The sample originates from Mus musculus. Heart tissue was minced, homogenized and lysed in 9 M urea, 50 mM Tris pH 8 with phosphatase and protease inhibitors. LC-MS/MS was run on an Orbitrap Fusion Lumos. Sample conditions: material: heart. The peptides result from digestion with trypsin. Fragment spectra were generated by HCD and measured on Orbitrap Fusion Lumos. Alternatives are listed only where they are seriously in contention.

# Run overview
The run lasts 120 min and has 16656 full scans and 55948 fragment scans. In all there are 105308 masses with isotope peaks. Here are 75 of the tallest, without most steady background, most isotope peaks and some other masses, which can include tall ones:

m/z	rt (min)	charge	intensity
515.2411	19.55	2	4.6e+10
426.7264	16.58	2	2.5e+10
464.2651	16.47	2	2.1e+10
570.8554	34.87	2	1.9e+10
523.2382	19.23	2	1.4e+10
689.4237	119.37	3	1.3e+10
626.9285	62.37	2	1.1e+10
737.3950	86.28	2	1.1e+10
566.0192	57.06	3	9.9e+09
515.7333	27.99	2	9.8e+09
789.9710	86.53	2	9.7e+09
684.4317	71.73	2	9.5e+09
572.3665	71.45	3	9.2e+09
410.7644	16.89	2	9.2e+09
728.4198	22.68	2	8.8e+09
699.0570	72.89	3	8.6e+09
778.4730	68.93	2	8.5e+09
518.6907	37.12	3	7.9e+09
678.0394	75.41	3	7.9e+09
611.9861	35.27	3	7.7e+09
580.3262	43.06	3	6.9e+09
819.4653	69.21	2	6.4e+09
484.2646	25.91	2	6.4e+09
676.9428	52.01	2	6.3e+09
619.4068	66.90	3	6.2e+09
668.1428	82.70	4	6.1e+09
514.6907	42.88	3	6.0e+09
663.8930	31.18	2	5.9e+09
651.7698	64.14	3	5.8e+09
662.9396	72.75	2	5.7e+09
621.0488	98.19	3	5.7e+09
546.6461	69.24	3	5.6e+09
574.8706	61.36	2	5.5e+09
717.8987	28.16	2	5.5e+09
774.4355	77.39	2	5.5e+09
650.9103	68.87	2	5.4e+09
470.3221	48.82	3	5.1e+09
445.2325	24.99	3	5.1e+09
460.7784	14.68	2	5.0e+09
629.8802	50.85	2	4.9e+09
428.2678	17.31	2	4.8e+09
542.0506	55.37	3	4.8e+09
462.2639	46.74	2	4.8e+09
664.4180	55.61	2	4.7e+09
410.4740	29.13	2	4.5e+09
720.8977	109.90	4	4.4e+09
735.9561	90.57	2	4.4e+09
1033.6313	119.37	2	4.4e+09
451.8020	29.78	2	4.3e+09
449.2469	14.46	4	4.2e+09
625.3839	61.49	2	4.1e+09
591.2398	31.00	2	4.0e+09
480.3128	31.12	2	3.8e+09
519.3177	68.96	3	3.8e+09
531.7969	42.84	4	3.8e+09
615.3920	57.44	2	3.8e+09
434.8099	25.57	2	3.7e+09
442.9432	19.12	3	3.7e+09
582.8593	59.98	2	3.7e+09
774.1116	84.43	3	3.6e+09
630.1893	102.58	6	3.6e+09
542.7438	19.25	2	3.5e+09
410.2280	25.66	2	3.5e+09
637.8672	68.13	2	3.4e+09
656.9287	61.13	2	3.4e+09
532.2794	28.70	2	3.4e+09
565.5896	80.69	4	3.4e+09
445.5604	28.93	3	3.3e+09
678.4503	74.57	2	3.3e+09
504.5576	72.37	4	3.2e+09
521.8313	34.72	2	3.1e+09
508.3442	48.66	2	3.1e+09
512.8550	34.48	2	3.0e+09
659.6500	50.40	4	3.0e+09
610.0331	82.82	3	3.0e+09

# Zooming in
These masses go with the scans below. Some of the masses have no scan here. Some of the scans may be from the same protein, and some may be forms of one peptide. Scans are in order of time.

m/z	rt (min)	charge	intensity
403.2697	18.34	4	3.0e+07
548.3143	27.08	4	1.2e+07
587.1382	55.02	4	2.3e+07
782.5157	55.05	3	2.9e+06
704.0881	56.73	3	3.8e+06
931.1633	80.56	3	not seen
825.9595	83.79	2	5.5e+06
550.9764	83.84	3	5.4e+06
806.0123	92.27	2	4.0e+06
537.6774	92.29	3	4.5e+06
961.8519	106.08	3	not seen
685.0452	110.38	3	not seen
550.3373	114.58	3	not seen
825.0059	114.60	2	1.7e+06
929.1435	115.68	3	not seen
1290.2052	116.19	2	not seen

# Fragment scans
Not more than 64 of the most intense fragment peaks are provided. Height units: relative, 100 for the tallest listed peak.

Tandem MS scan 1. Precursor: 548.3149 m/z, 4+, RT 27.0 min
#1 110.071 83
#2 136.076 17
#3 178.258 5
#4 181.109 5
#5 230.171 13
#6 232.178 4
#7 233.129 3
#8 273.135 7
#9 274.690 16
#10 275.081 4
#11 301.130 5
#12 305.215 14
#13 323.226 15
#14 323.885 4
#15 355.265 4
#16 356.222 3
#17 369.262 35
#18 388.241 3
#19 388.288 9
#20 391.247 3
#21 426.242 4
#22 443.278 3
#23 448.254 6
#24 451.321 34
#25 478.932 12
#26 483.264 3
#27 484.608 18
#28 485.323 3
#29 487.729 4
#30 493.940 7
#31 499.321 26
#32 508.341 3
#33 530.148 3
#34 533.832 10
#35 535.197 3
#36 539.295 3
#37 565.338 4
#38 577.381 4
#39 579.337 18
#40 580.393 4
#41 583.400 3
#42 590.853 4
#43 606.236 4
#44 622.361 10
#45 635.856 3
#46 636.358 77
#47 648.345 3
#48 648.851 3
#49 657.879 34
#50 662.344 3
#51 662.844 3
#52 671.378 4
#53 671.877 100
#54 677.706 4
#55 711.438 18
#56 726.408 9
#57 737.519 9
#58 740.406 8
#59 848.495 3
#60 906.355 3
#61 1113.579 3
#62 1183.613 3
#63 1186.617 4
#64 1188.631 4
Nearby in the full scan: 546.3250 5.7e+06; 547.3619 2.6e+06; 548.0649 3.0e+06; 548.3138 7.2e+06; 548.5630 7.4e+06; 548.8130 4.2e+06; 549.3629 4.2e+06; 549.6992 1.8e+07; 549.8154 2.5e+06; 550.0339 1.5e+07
Fragment matches: 110.071 imm H, 136.076 imm Y, 273.135 internal HY-CO, 274.690 y2 2+, 275.081 internal C[Carbamidomethyl]N, 301.130 internal HY, 305.215 whole tag, 356.222 y3 2+, 369.262 b1 2+, 451.321 y1, 493.940 b7 3+, 499.321 b3 2+, 535.197 internal PYC[Carbamidomethyl]N, 579.337 b4 2+, 606.236 internal PYC[Carbamidomethyl]NA, 636.358 b5 2+, 671.877 b6 2+, 711.438 y3, 737.519 b1, 740.406 b7 2+, 848.495 y4
Best hit: [TMTpro]-K[TMTpro]PYC[Carbamidomethyl]NAHYPK[TMTpro], high, 99%

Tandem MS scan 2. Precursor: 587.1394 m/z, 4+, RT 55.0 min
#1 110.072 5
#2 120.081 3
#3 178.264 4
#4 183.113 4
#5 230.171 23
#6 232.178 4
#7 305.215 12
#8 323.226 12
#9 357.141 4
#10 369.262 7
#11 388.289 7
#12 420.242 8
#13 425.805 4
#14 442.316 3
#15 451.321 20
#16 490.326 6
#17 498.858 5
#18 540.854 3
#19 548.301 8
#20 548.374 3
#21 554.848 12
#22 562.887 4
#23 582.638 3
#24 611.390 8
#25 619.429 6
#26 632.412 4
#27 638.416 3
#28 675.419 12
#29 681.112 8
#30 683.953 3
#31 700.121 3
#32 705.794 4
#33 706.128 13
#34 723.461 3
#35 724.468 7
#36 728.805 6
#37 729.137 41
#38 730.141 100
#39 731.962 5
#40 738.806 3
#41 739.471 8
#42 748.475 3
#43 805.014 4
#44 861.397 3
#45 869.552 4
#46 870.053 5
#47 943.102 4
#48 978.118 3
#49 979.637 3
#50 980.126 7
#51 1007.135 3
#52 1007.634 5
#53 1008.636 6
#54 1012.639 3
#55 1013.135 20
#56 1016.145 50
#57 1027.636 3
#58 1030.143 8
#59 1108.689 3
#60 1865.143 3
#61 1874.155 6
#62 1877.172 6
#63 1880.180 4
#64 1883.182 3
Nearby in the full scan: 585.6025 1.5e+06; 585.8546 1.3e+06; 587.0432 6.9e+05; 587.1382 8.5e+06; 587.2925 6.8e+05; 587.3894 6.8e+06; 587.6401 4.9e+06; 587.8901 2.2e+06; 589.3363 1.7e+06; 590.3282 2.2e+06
Fragment matches: 305.215 whole tag, 369.262 b1 2+, 425.805 b2 2+, 442.316 y2 2+, 451.321 y1, 490.326 b3 2+, 498.858 y3 2+, 554.848 b4 2+, 562.887 y4 2+, 582.638 precursor-H2O 4+, 611.390 b5 2+, 619.429 y5 2+, 632.412 b8 3+, 675.419 b6 2+, 683.953 y6 2+, 731.962 b7 2+, 739.471 y7-H2O 2+, 748.475 y7 2+, 805.014 y8 2+, 979.637 b3, 1108.689 b4
Best hit: [TMTpro]-K[TMTpro]LEELQLK[TMTpro]K[TMTpro], high, 99%

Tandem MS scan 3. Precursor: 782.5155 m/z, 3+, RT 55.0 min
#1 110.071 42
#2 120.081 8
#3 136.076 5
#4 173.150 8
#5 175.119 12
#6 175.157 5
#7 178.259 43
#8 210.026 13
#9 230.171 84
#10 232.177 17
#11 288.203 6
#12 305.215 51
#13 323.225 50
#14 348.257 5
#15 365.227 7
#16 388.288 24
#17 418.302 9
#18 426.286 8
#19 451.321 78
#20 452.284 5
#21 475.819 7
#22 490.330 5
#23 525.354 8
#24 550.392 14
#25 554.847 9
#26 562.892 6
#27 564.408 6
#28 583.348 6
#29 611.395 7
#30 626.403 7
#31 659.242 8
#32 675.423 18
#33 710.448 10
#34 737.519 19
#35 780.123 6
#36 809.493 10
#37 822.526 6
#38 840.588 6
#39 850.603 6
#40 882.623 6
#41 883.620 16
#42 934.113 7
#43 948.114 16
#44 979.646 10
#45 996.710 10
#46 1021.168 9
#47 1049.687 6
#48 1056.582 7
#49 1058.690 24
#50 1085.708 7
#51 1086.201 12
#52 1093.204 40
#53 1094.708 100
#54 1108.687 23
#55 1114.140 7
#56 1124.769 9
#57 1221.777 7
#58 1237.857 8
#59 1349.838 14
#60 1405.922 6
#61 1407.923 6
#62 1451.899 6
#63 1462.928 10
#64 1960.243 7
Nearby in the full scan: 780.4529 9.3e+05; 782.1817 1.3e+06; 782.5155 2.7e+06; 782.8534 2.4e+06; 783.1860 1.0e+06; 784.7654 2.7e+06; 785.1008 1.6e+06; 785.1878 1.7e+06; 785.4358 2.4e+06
Same neutral mass as scan 2, in a different charge state and at about the same time. Recurring here: scan 2's b3, b3 2+, b4, b4 2+, b5 2+, b6 2+, y1 and y4 2+.
Fragment matches: 305.215 whole tag, 451.321 y1, 490.330 b3 2+, 554.847 b4 2+, 562.892 y4 2+, 611.395 b5 2+, 675.423 b6 2+, 737.519 b1, 850.603 b2, 883.620 y2, 948.114 b8 2+, 979.646 b3, 996.710 y3, 1108.687 b4, 1124.769 y4, 1221.777 b5, 1237.857 y5, 1349.838 b6, 1462.928 b7
Best hit: [TMTpro]-K[TMTpro]LEELQLK[TMTpro]K[TMTpro], high, 99%

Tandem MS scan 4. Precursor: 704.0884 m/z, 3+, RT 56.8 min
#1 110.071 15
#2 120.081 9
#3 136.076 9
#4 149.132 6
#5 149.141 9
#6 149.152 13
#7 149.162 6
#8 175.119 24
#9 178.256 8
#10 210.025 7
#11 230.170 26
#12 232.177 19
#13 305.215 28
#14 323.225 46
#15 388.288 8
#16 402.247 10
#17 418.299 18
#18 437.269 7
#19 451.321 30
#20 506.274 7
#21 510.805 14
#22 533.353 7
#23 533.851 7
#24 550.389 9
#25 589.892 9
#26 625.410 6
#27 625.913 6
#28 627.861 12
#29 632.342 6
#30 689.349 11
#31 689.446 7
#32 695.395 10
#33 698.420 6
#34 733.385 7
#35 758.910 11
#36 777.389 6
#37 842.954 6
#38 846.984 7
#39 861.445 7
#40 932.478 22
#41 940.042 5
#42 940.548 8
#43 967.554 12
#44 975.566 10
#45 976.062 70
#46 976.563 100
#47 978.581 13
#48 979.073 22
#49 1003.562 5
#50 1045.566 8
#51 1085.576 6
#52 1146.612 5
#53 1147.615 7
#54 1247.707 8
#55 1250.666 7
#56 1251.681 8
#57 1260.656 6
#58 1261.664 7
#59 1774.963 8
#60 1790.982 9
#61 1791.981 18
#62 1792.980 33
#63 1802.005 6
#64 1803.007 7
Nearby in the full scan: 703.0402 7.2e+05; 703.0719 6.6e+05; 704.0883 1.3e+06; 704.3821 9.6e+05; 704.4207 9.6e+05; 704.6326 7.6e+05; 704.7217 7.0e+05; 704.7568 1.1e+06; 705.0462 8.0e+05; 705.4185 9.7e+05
Fragment matches: 175.119 y1, 305.215 whole tag, 402.247 y3, 418.299 b1, 533.353 b4 2+, 533.851 b4 2+ isotope, 589.892 b5 2+, 625.410 b6 2+, 625.913 b6 2+ isotope, 632.342 y5, 689.446 b7 2+, 698.420 precursor-NH3 3+, 733.385 y6, 846.984 y12 2+, 861.445 y7, 932.478 y8, 1045.566 y9, 1146.612 y10, 1147.615 y10 isotope, 1260.656 y11, 1261.664 y11 isotope
Best hit: [TMTpro]-LK[TMTpro]NTLAQTTENLR, high, 99%

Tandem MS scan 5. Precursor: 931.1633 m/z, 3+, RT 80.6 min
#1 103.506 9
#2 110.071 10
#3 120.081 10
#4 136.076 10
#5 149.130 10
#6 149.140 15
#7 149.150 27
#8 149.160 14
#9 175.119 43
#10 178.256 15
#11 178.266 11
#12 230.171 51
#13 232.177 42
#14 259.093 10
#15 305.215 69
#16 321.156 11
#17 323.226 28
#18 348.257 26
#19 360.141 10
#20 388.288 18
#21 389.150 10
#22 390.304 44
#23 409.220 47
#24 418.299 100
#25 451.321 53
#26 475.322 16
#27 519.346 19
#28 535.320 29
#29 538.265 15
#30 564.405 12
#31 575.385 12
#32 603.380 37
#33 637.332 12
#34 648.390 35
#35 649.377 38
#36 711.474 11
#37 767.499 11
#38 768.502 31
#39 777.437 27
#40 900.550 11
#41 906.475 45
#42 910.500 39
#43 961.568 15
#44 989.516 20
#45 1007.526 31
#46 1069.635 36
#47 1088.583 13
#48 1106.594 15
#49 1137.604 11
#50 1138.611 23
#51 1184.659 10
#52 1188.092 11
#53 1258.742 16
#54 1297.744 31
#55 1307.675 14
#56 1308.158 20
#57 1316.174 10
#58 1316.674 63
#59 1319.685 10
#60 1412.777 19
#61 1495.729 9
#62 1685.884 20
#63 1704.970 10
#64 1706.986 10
Fragment matches: 136.076 imm Y, 175.119 y1, 259.093 internal EE, 305.215 whole tag, 321.156 y2-NH3, 360.141 internal TEE, 389.150 internal C[Carbamidomethyl]LD, 390.304 a1, 409.220 y3, 418.299 b1, 519.346 b2, 535.320 y6 2+, 538.265 y4, 637.332 y5, 648.390 b3, 649.377 y8 2+, 777.437 b4, 906.475 b5, 989.516 b6-H2O, 1007.526 b6, 1069.635 y6, 1088.583 b7-H2O, 1106.594 b7, 1184.659 y7, 1297.744 y8, 1412.777 y9, 1685.884 y11
Best hit: [TMTpro]-LTEEETVC[Carbamidomethyl]LDLDK[TMTpro]VEAYR, high, 99%

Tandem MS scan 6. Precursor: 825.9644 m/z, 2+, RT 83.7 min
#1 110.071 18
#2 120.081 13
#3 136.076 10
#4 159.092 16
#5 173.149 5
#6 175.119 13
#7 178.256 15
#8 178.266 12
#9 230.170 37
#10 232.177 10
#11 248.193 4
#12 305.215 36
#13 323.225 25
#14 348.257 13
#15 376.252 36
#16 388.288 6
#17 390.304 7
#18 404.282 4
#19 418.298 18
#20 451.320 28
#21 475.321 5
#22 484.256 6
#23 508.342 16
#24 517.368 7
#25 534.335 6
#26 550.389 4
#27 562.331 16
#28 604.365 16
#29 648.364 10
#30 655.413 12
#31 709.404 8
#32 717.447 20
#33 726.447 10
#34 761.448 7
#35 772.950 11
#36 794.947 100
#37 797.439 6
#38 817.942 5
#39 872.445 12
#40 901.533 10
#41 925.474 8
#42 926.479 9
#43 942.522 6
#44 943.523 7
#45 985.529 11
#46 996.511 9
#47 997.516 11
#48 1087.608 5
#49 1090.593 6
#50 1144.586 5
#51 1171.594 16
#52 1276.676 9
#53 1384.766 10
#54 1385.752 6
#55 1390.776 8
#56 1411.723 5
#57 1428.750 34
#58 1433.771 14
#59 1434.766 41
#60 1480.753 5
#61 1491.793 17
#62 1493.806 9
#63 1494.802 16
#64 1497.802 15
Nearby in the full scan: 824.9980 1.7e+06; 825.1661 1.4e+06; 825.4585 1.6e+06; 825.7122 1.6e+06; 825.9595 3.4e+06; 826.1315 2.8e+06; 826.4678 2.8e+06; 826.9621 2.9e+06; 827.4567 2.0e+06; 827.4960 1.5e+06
Fragment matches: 120.081 imm F, 159.092 imm W, 305.215 whole tag, 348.257 a1, 376.252 b1, 451.320 y1, 508.342 y2, 534.335 a2, 562.331 b2, 655.413 y3, 709.404 b3, 726.447 y4, 925.474 b5, 926.479 b5 isotope, 942.522 y6, 943.523 y6 isotope, 996.511 b6, 997.516 b6 isotope
Best hit: [TMTpro]-AWFSEAFGK[TMTpro], high, 99%

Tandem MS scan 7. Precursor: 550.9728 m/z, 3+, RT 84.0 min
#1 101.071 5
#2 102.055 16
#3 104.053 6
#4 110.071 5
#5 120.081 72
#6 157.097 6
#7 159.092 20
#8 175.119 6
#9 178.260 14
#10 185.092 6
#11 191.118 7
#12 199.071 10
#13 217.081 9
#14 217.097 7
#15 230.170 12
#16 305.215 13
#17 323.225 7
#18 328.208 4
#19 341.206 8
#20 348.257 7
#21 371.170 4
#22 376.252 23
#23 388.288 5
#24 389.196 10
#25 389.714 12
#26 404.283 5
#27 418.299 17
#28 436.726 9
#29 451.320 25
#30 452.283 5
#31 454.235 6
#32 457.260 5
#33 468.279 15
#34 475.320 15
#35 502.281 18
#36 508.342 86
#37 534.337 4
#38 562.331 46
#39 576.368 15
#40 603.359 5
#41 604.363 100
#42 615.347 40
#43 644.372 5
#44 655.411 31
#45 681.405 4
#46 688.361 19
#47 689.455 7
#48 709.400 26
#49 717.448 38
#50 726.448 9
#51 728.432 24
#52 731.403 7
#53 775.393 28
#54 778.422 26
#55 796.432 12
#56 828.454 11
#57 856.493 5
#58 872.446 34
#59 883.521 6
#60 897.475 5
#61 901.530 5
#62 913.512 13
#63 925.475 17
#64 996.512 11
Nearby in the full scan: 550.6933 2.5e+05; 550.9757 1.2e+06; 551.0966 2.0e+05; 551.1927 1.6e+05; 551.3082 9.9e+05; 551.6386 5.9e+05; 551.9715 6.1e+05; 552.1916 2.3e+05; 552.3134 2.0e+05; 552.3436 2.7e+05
The same neutral mass as scan 6, at another charge and at about the same time. Recurring here: scan 6's b2, b3, b5, b6, y1, y2, y3 and y4.
Fragment matches: 102.055 imm E, 120.081 imm F, 159.092 imm W, 199.071 internal SE-H2O, 217.081 internal SE, 305.215 whole tag, 328.208 y3 2+, 348.257 a1, 376.252 b1, 451.320 y1, 508.342 y2, 534.337 a2, 562.331 b2, 655.411 y3, 681.405 a3, 709.400 b3, 726.448 y4, 778.422 b4-H2O, 796.432 b4, 897.475 a5, 925.475 b5, 996.512 b6
Best hit: [TMTpro]-AWFSEAFGK[TMTpro], fairly high, 90%

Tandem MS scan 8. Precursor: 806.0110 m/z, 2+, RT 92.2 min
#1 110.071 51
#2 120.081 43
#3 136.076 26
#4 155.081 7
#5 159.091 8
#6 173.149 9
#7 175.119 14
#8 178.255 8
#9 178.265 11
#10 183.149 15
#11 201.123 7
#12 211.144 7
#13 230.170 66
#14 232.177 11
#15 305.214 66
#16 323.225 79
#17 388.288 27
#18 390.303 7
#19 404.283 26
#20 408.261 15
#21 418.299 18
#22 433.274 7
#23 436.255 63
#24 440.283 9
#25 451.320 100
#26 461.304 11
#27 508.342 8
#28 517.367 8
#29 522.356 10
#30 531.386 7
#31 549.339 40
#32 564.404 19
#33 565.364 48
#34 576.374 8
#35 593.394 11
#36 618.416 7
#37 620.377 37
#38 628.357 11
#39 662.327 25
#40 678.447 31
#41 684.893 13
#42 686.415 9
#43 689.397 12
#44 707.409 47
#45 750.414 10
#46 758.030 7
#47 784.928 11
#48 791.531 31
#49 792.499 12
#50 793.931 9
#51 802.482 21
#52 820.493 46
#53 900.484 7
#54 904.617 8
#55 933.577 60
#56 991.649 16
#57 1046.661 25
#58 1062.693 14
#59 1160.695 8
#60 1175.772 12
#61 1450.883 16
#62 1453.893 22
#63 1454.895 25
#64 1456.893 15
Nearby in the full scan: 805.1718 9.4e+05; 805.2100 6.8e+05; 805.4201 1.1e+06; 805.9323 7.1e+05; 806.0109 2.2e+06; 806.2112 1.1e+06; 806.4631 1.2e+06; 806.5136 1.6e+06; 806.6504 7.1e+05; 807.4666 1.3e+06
Fragment matches: 201.123 internal SI, 305.214 whole tag, 408.261 a1, 436.255 b1, 451.320 y1, 549.339 b2, 565.364 y2, 620.377 b3, 678.447 y3, 689.397 b4-H2O, 707.409 b4, 791.531 y4, 792.499 a5, 802.482 b5-H2O, 820.493 b5, 904.617 y5, 933.577 b6, 991.649 y6, 1046.661 b7, 1062.693 y7, 1160.695 b8, 1175.772 y8
Best hit: [TMTpro]-MLASILINK[TMTpro], high, 99%

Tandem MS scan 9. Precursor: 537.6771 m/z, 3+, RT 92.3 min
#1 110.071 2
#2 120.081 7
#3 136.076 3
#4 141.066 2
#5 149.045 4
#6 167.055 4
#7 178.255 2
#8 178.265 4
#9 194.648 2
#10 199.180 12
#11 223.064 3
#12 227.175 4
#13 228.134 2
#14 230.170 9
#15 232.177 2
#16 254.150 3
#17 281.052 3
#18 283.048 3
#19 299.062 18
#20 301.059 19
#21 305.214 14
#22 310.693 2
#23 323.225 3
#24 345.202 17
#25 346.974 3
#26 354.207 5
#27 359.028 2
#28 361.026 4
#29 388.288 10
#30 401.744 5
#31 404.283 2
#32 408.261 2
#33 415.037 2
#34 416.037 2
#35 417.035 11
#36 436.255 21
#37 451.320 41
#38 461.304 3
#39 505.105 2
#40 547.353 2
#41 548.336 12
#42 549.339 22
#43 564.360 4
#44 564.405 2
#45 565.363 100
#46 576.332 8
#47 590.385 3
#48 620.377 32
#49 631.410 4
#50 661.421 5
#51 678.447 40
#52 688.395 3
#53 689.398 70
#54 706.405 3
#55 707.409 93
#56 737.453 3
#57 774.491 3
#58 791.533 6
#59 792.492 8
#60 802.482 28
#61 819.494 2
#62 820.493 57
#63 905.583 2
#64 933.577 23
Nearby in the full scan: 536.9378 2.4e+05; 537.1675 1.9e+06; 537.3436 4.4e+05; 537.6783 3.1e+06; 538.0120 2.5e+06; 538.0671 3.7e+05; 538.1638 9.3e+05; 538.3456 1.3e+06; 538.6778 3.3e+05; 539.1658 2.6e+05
The same neutral mass as scan 8, at another charge and at about the same time. The peaks in common include that scan's b3, b4, b5, b6, y1, y2, y3 and y4.
Fragment matches: 199.180 internal IL-CO, 227.175 internal IL, 228.134 internal IN, 305.214 whole tag, 408.261 a1, 436.255 b1, 451.320 y1, 547.353 y2-H2O, 548.336 y2-NH3, 549.339 b2, 565.363 y2, 620.377 b3, 661.421 y3-NH3, 678.447 y3, 689.398 b4-H2O, 707.409 b4, 791.533 y4, 792.492 a5, 802.482 b5-H2O, 820.493 b5, 905.583 a6, 933.577 b6
Best hit: [TMTpro]-MLASILINK[TMTpro], high, 99%

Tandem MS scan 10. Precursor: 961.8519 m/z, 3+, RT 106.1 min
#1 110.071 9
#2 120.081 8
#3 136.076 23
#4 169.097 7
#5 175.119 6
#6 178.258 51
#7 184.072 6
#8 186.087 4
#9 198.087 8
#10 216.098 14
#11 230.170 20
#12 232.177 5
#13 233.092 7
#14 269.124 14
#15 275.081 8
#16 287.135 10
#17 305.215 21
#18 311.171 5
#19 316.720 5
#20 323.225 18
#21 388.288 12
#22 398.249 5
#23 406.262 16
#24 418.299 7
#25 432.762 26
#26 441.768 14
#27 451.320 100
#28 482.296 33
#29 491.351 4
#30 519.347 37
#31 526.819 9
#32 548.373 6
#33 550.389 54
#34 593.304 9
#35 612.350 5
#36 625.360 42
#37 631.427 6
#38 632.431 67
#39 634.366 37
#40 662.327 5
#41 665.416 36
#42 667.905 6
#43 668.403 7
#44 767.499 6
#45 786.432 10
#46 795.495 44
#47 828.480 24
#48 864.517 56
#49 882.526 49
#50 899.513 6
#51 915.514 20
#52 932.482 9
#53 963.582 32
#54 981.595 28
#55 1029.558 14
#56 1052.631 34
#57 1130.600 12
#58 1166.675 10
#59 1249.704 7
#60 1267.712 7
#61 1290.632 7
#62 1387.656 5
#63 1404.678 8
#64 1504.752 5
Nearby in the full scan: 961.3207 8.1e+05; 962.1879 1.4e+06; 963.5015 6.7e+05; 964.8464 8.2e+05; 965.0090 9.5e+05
Fragment matches: 136.076 imm Y, 186.087 internal AN, 198.087 internal NT-H2O, 216.098 internal NT, 269.124 internal ANT-H2O, 275.081 internal NC[Carbamidomethyl], 287.135 internal ANT, 305.215 whole tag, 406.262 b1, 451.320 y1, 491.351 a2, 519.347 b2, 550.389 y2, 632.431 b3, 665.416 y3, 767.499 a4, 795.495 b4, 828.480 y4, 864.517 b5-H2O, 882.526 b5, 915.514 y5, 963.582 b6-H2O, 981.595 b6, 1029.558 y6, 1052.631 b7, 1130.600 y7, 1166.675 b8, 1249.704 b9-H2O, 1267.712 b9, 1290.632 y8, 1387.656 y9-NH3, 1404.678 y9
Best hit: [TMTpro]-TILYSVANTLVNC[Carbamidomethyl]TNSYDVK[TMTpro], high, 99%

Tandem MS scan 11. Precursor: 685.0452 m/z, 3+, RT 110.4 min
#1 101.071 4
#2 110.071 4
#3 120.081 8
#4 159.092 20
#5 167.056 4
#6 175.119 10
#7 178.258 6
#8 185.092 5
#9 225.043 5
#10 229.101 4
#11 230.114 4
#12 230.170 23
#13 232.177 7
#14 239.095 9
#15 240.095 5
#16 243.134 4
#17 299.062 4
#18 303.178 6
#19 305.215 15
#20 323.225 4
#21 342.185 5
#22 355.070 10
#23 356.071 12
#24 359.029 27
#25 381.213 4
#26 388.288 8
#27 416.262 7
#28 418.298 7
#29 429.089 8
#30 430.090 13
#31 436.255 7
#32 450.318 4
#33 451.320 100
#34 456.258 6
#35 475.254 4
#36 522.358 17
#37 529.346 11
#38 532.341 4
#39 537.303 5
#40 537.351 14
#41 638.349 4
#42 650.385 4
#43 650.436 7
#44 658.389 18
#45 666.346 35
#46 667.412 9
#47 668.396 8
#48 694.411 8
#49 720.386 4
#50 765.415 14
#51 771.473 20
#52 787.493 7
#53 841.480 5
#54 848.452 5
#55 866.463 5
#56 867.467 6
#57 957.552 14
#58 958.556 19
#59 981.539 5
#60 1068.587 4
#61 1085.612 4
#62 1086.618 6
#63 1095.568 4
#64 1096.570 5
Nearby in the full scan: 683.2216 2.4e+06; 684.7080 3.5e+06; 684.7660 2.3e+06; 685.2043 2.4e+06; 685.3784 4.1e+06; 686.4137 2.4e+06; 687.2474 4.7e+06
Fragment matches: 101.071 imm Q, 159.092 imm W, 175.119 y1, 303.178 y2, 305.215 whole tag, 416.262 y3, 436.255 b1, 529.346 y4, 537.303 b2, 638.349 a3, 658.389 y5, 666.346 b3, 765.415 b4, 771.473 y6, 848.452 b5-H2O, 866.463 b5, 867.467 b5 isotope, 957.552 y7, 958.556 y7 isotope, 1068.587 y8-NH3, 1085.612 y8, 1086.618 y8 isotope, 1095.568 b7, 1096.570 b7 isotope
Best hit: [TMTpro]-MTEVTTQWLEILQR with an M+1 precursor, high, 99%

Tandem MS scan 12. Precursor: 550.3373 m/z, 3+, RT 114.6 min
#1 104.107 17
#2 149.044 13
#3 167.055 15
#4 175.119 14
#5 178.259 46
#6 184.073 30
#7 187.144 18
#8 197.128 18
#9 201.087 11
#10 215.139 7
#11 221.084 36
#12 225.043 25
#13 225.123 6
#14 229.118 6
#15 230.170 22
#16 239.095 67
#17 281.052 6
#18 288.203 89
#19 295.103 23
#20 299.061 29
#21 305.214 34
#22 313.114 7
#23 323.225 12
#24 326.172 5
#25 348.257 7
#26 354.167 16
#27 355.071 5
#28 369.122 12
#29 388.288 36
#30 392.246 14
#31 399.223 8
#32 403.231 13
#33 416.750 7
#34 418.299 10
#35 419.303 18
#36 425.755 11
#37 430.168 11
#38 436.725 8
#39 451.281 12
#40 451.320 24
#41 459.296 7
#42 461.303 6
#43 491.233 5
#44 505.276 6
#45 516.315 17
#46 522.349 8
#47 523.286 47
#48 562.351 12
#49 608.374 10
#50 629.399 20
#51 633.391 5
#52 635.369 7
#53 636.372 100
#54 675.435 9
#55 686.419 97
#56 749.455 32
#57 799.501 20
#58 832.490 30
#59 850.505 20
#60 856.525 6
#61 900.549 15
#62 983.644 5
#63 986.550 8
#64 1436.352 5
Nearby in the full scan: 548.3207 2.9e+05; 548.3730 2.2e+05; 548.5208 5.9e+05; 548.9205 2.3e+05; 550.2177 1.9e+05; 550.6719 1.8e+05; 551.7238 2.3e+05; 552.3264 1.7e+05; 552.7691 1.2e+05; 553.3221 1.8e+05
Fragment matches: 175.119 y1, 187.144 internal LT-CO, 197.128 internal LT-H2O, 215.139 internal LT, 229.118 internal ID, 288.203 y2, 305.214 whole tag, 392.246 b1, 399.223 internal GLID, 403.231 y3, 505.276 b2-H2O, 516.315 y4, 523.286 b2, 608.374 a3, 629.399 y5, 636.372 b3, 686.419 y6, 749.455 b4, 799.501 y7, 832.490 b5-H2O, 850.505 b5, 900.549 y8
Best hit: [TMTpro]-SMLLTLGLIDLR, high, 99%

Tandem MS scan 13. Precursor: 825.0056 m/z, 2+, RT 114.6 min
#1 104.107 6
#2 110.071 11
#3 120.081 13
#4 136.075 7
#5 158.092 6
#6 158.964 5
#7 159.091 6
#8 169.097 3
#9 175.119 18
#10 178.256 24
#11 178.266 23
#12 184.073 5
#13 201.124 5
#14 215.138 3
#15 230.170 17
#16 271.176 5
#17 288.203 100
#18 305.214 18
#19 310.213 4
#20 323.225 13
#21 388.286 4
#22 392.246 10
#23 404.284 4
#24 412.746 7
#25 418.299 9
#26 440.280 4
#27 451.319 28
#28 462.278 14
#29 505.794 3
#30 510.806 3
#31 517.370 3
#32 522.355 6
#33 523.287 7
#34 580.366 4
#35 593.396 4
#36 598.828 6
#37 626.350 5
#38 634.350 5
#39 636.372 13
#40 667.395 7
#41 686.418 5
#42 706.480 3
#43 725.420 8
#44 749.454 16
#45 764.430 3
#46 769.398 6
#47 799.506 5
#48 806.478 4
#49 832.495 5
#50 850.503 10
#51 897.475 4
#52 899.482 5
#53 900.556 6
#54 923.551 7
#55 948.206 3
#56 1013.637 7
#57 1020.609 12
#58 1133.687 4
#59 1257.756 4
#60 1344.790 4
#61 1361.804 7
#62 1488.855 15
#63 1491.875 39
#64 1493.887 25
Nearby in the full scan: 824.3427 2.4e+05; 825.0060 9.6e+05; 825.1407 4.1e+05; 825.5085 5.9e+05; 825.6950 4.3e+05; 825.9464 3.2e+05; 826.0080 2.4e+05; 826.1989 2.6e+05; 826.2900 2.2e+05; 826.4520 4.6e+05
Same neutral mass as scan 12, at another charge and at about the same time. The peaks in common include scan 12's b3, b4, b5, y1, y2, y6, y7 and y8.
Fragment matches: 158.092 y1-NH3, 175.119 y1, 271.176 y2-NH3, 288.203 y2, 305.214 whole tag, 392.246 b1, 523.287 b2, 636.372 b3, 686.418 y6, 749.454 b4, 799.506 y7, 832.495 b5-H2O, 850.503 b5, 900.556 y8, 1013.637 y9, 1020.609 b7, 1133.687 b8, 1257.756 y11, 1361.804 b10
Best hit: [TMTpro]-SMLLTLGLIDLR, high, 99%
Probably mixed in: [TMTpro]-YSAVVVSDAAATVSAALAAK[TMTpro] (3+), giving 451.319 y1, 522.355 y2, 593.396 y3, 626.350 b3, 706.480 y4, 725.420 b4, 923.551 b6

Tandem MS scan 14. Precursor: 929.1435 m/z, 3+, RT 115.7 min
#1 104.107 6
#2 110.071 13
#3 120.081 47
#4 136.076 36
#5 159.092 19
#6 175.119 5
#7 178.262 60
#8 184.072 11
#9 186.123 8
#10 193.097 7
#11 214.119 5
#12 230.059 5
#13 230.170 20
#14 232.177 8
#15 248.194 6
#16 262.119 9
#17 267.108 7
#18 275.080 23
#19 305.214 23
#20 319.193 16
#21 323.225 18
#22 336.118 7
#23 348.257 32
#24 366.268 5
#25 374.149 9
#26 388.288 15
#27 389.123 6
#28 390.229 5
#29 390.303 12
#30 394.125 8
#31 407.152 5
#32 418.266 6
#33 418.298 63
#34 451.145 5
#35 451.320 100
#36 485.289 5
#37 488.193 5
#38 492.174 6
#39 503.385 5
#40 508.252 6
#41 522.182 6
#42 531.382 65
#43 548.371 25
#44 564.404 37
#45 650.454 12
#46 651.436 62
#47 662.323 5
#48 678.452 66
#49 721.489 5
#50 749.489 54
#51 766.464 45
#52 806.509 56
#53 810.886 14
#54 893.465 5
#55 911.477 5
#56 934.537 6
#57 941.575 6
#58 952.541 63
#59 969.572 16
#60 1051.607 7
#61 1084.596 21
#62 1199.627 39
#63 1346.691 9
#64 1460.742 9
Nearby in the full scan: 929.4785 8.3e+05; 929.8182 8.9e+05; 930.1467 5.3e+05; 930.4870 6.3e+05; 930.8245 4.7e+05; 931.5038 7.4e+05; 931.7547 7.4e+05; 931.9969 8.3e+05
Fragment matches: 120.081 imm F, 136.076 imm Y, 159.092 imm W, 186.123 internal NV-CO, 214.119 internal NV, 262.119 internal FN, 275.080 internal NC[Carbamidomethyl], 305.214 whole tag, 336.118 internal GYD, 374.149 internal C[Carbamidomethyl]NV, 389.123 internal NC[Carbamidomethyl]N, 390.303 a1, 394.125 internal YDD, 418.298 b1, 451.145 internal GYDD, 451.320 y1, 488.193 internal NC[Carbamidomethyl]NV, 492.174 internal DDFN, 503.385 a2, 531.382 b2, 564.404 y2, 650.454 a3, 651.436 y3, 678.452 b3, 721.489 a4, 749.489 b4, 766.464 y4, 806.509 b5, 934.537 y5-H2O, 941.575 a6, 952.541 y5, 969.572 b6, 1051.607 y6, 1084.596 b7, 1199.627 b8, 1346.691 b9, 1460.742 b10
Best hit: [TMTpro]-LLFAGYDDFNC[Carbamidomethyl]NVWDSLK[TMTpro], high, 99%

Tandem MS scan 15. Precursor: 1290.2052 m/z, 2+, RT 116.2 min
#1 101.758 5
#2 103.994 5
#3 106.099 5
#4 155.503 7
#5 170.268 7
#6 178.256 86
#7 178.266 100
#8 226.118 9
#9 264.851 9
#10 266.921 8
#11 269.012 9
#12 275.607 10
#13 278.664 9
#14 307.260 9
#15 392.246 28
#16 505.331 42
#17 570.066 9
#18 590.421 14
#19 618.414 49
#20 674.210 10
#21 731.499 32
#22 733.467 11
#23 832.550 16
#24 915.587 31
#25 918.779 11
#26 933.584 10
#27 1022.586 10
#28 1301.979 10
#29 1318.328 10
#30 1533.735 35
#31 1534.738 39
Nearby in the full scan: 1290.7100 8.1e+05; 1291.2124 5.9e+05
Fragment matches: 392.246 b1, 505.331 b2, 590.421 a3, 618.414 b3, 731.499 b4, 832.550 b5, 915.587 b6-H2O, 1533.735 y13, 1534.738 y13 isotope
Best hit: [TMTpro]-SLLLTTIPQIGSMEWSETLR, fairly high, 90%

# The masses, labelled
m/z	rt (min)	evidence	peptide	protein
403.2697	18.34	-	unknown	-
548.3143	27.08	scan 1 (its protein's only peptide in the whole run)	[TMTpro]-K[TMTpro]PYC[Carbamidomethyl]NAHYPK[TMTpro]	Nebl (or a close relative) (rests on one peptide)
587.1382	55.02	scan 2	[TMTpro]-K[TMTpro]LEELQLK[TMTpro]K[TMTpro]	Ppp2r5a
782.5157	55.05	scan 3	[TMTpro]-K[TMTpro]LEELQLK[TMTpro]K[TMTpro]	Ppp2r5a
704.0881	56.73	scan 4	[TMTpro]-LK[TMTpro]NTLAQTTENLR	Dsp
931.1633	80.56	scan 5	[TMTpro]-LTEEETVC[Carbamidomethyl]LDLDK[TMTpro]VEAYR	Dsp
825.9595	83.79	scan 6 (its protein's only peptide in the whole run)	[TMTpro]-AWFSEAFGK[TMTpro]	Apoc1 (rests on one peptide)
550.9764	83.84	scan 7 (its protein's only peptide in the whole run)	[TMTpro]-AWFSEAFGK[TMTpro]	Apoc1 (rests on one peptide)
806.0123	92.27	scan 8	[TMTpro]-MLASILINK[TMTpro]	Unc45b
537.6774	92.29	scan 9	[TMTpro]-MLASILINK[TMTpro]	Unc45b
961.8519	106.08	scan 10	[TMTpro]-TILYSVANTLVNC[Carbamidomethyl]TNSYDVK[TMTpro]	Unc45b
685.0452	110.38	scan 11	[TMTpro]-MTEVTTQWLEILQR with an M+1 precursor	Unc45b
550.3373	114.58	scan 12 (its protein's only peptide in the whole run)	[TMTpro]-SMLLTLGLIDLR	Atpaf2 (rests on one peptide)
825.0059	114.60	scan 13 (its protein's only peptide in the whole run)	[TMTpro]-SMLLTLGLIDLR	Atpaf2 (rests on one peptide)
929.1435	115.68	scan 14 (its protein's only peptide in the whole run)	[TMTpro]-LLFAGYDDFNC[Carbamidomethyl]NVWDSLK[TMTpro]	Gnb3 (rests on one peptide)
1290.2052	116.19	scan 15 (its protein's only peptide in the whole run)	[TMTpro]-SLLLTTIPQIGSMEWSETLR	Mtap (rests on one peptide)

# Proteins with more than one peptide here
- Scans 4 and 5: 2 peptides of Desmoplakin (Dsp, E9Q557). These scans cover residues 803-820 and 1424-1436 of its 2883 residues.
- Scans 8, 9, 10 and 11: 3 peptides of Protein unc-45 homolog B (Unc45b, Q8CGY6). These scans cover residues 353-361, 570-589 and 842-855 of its 931 residues.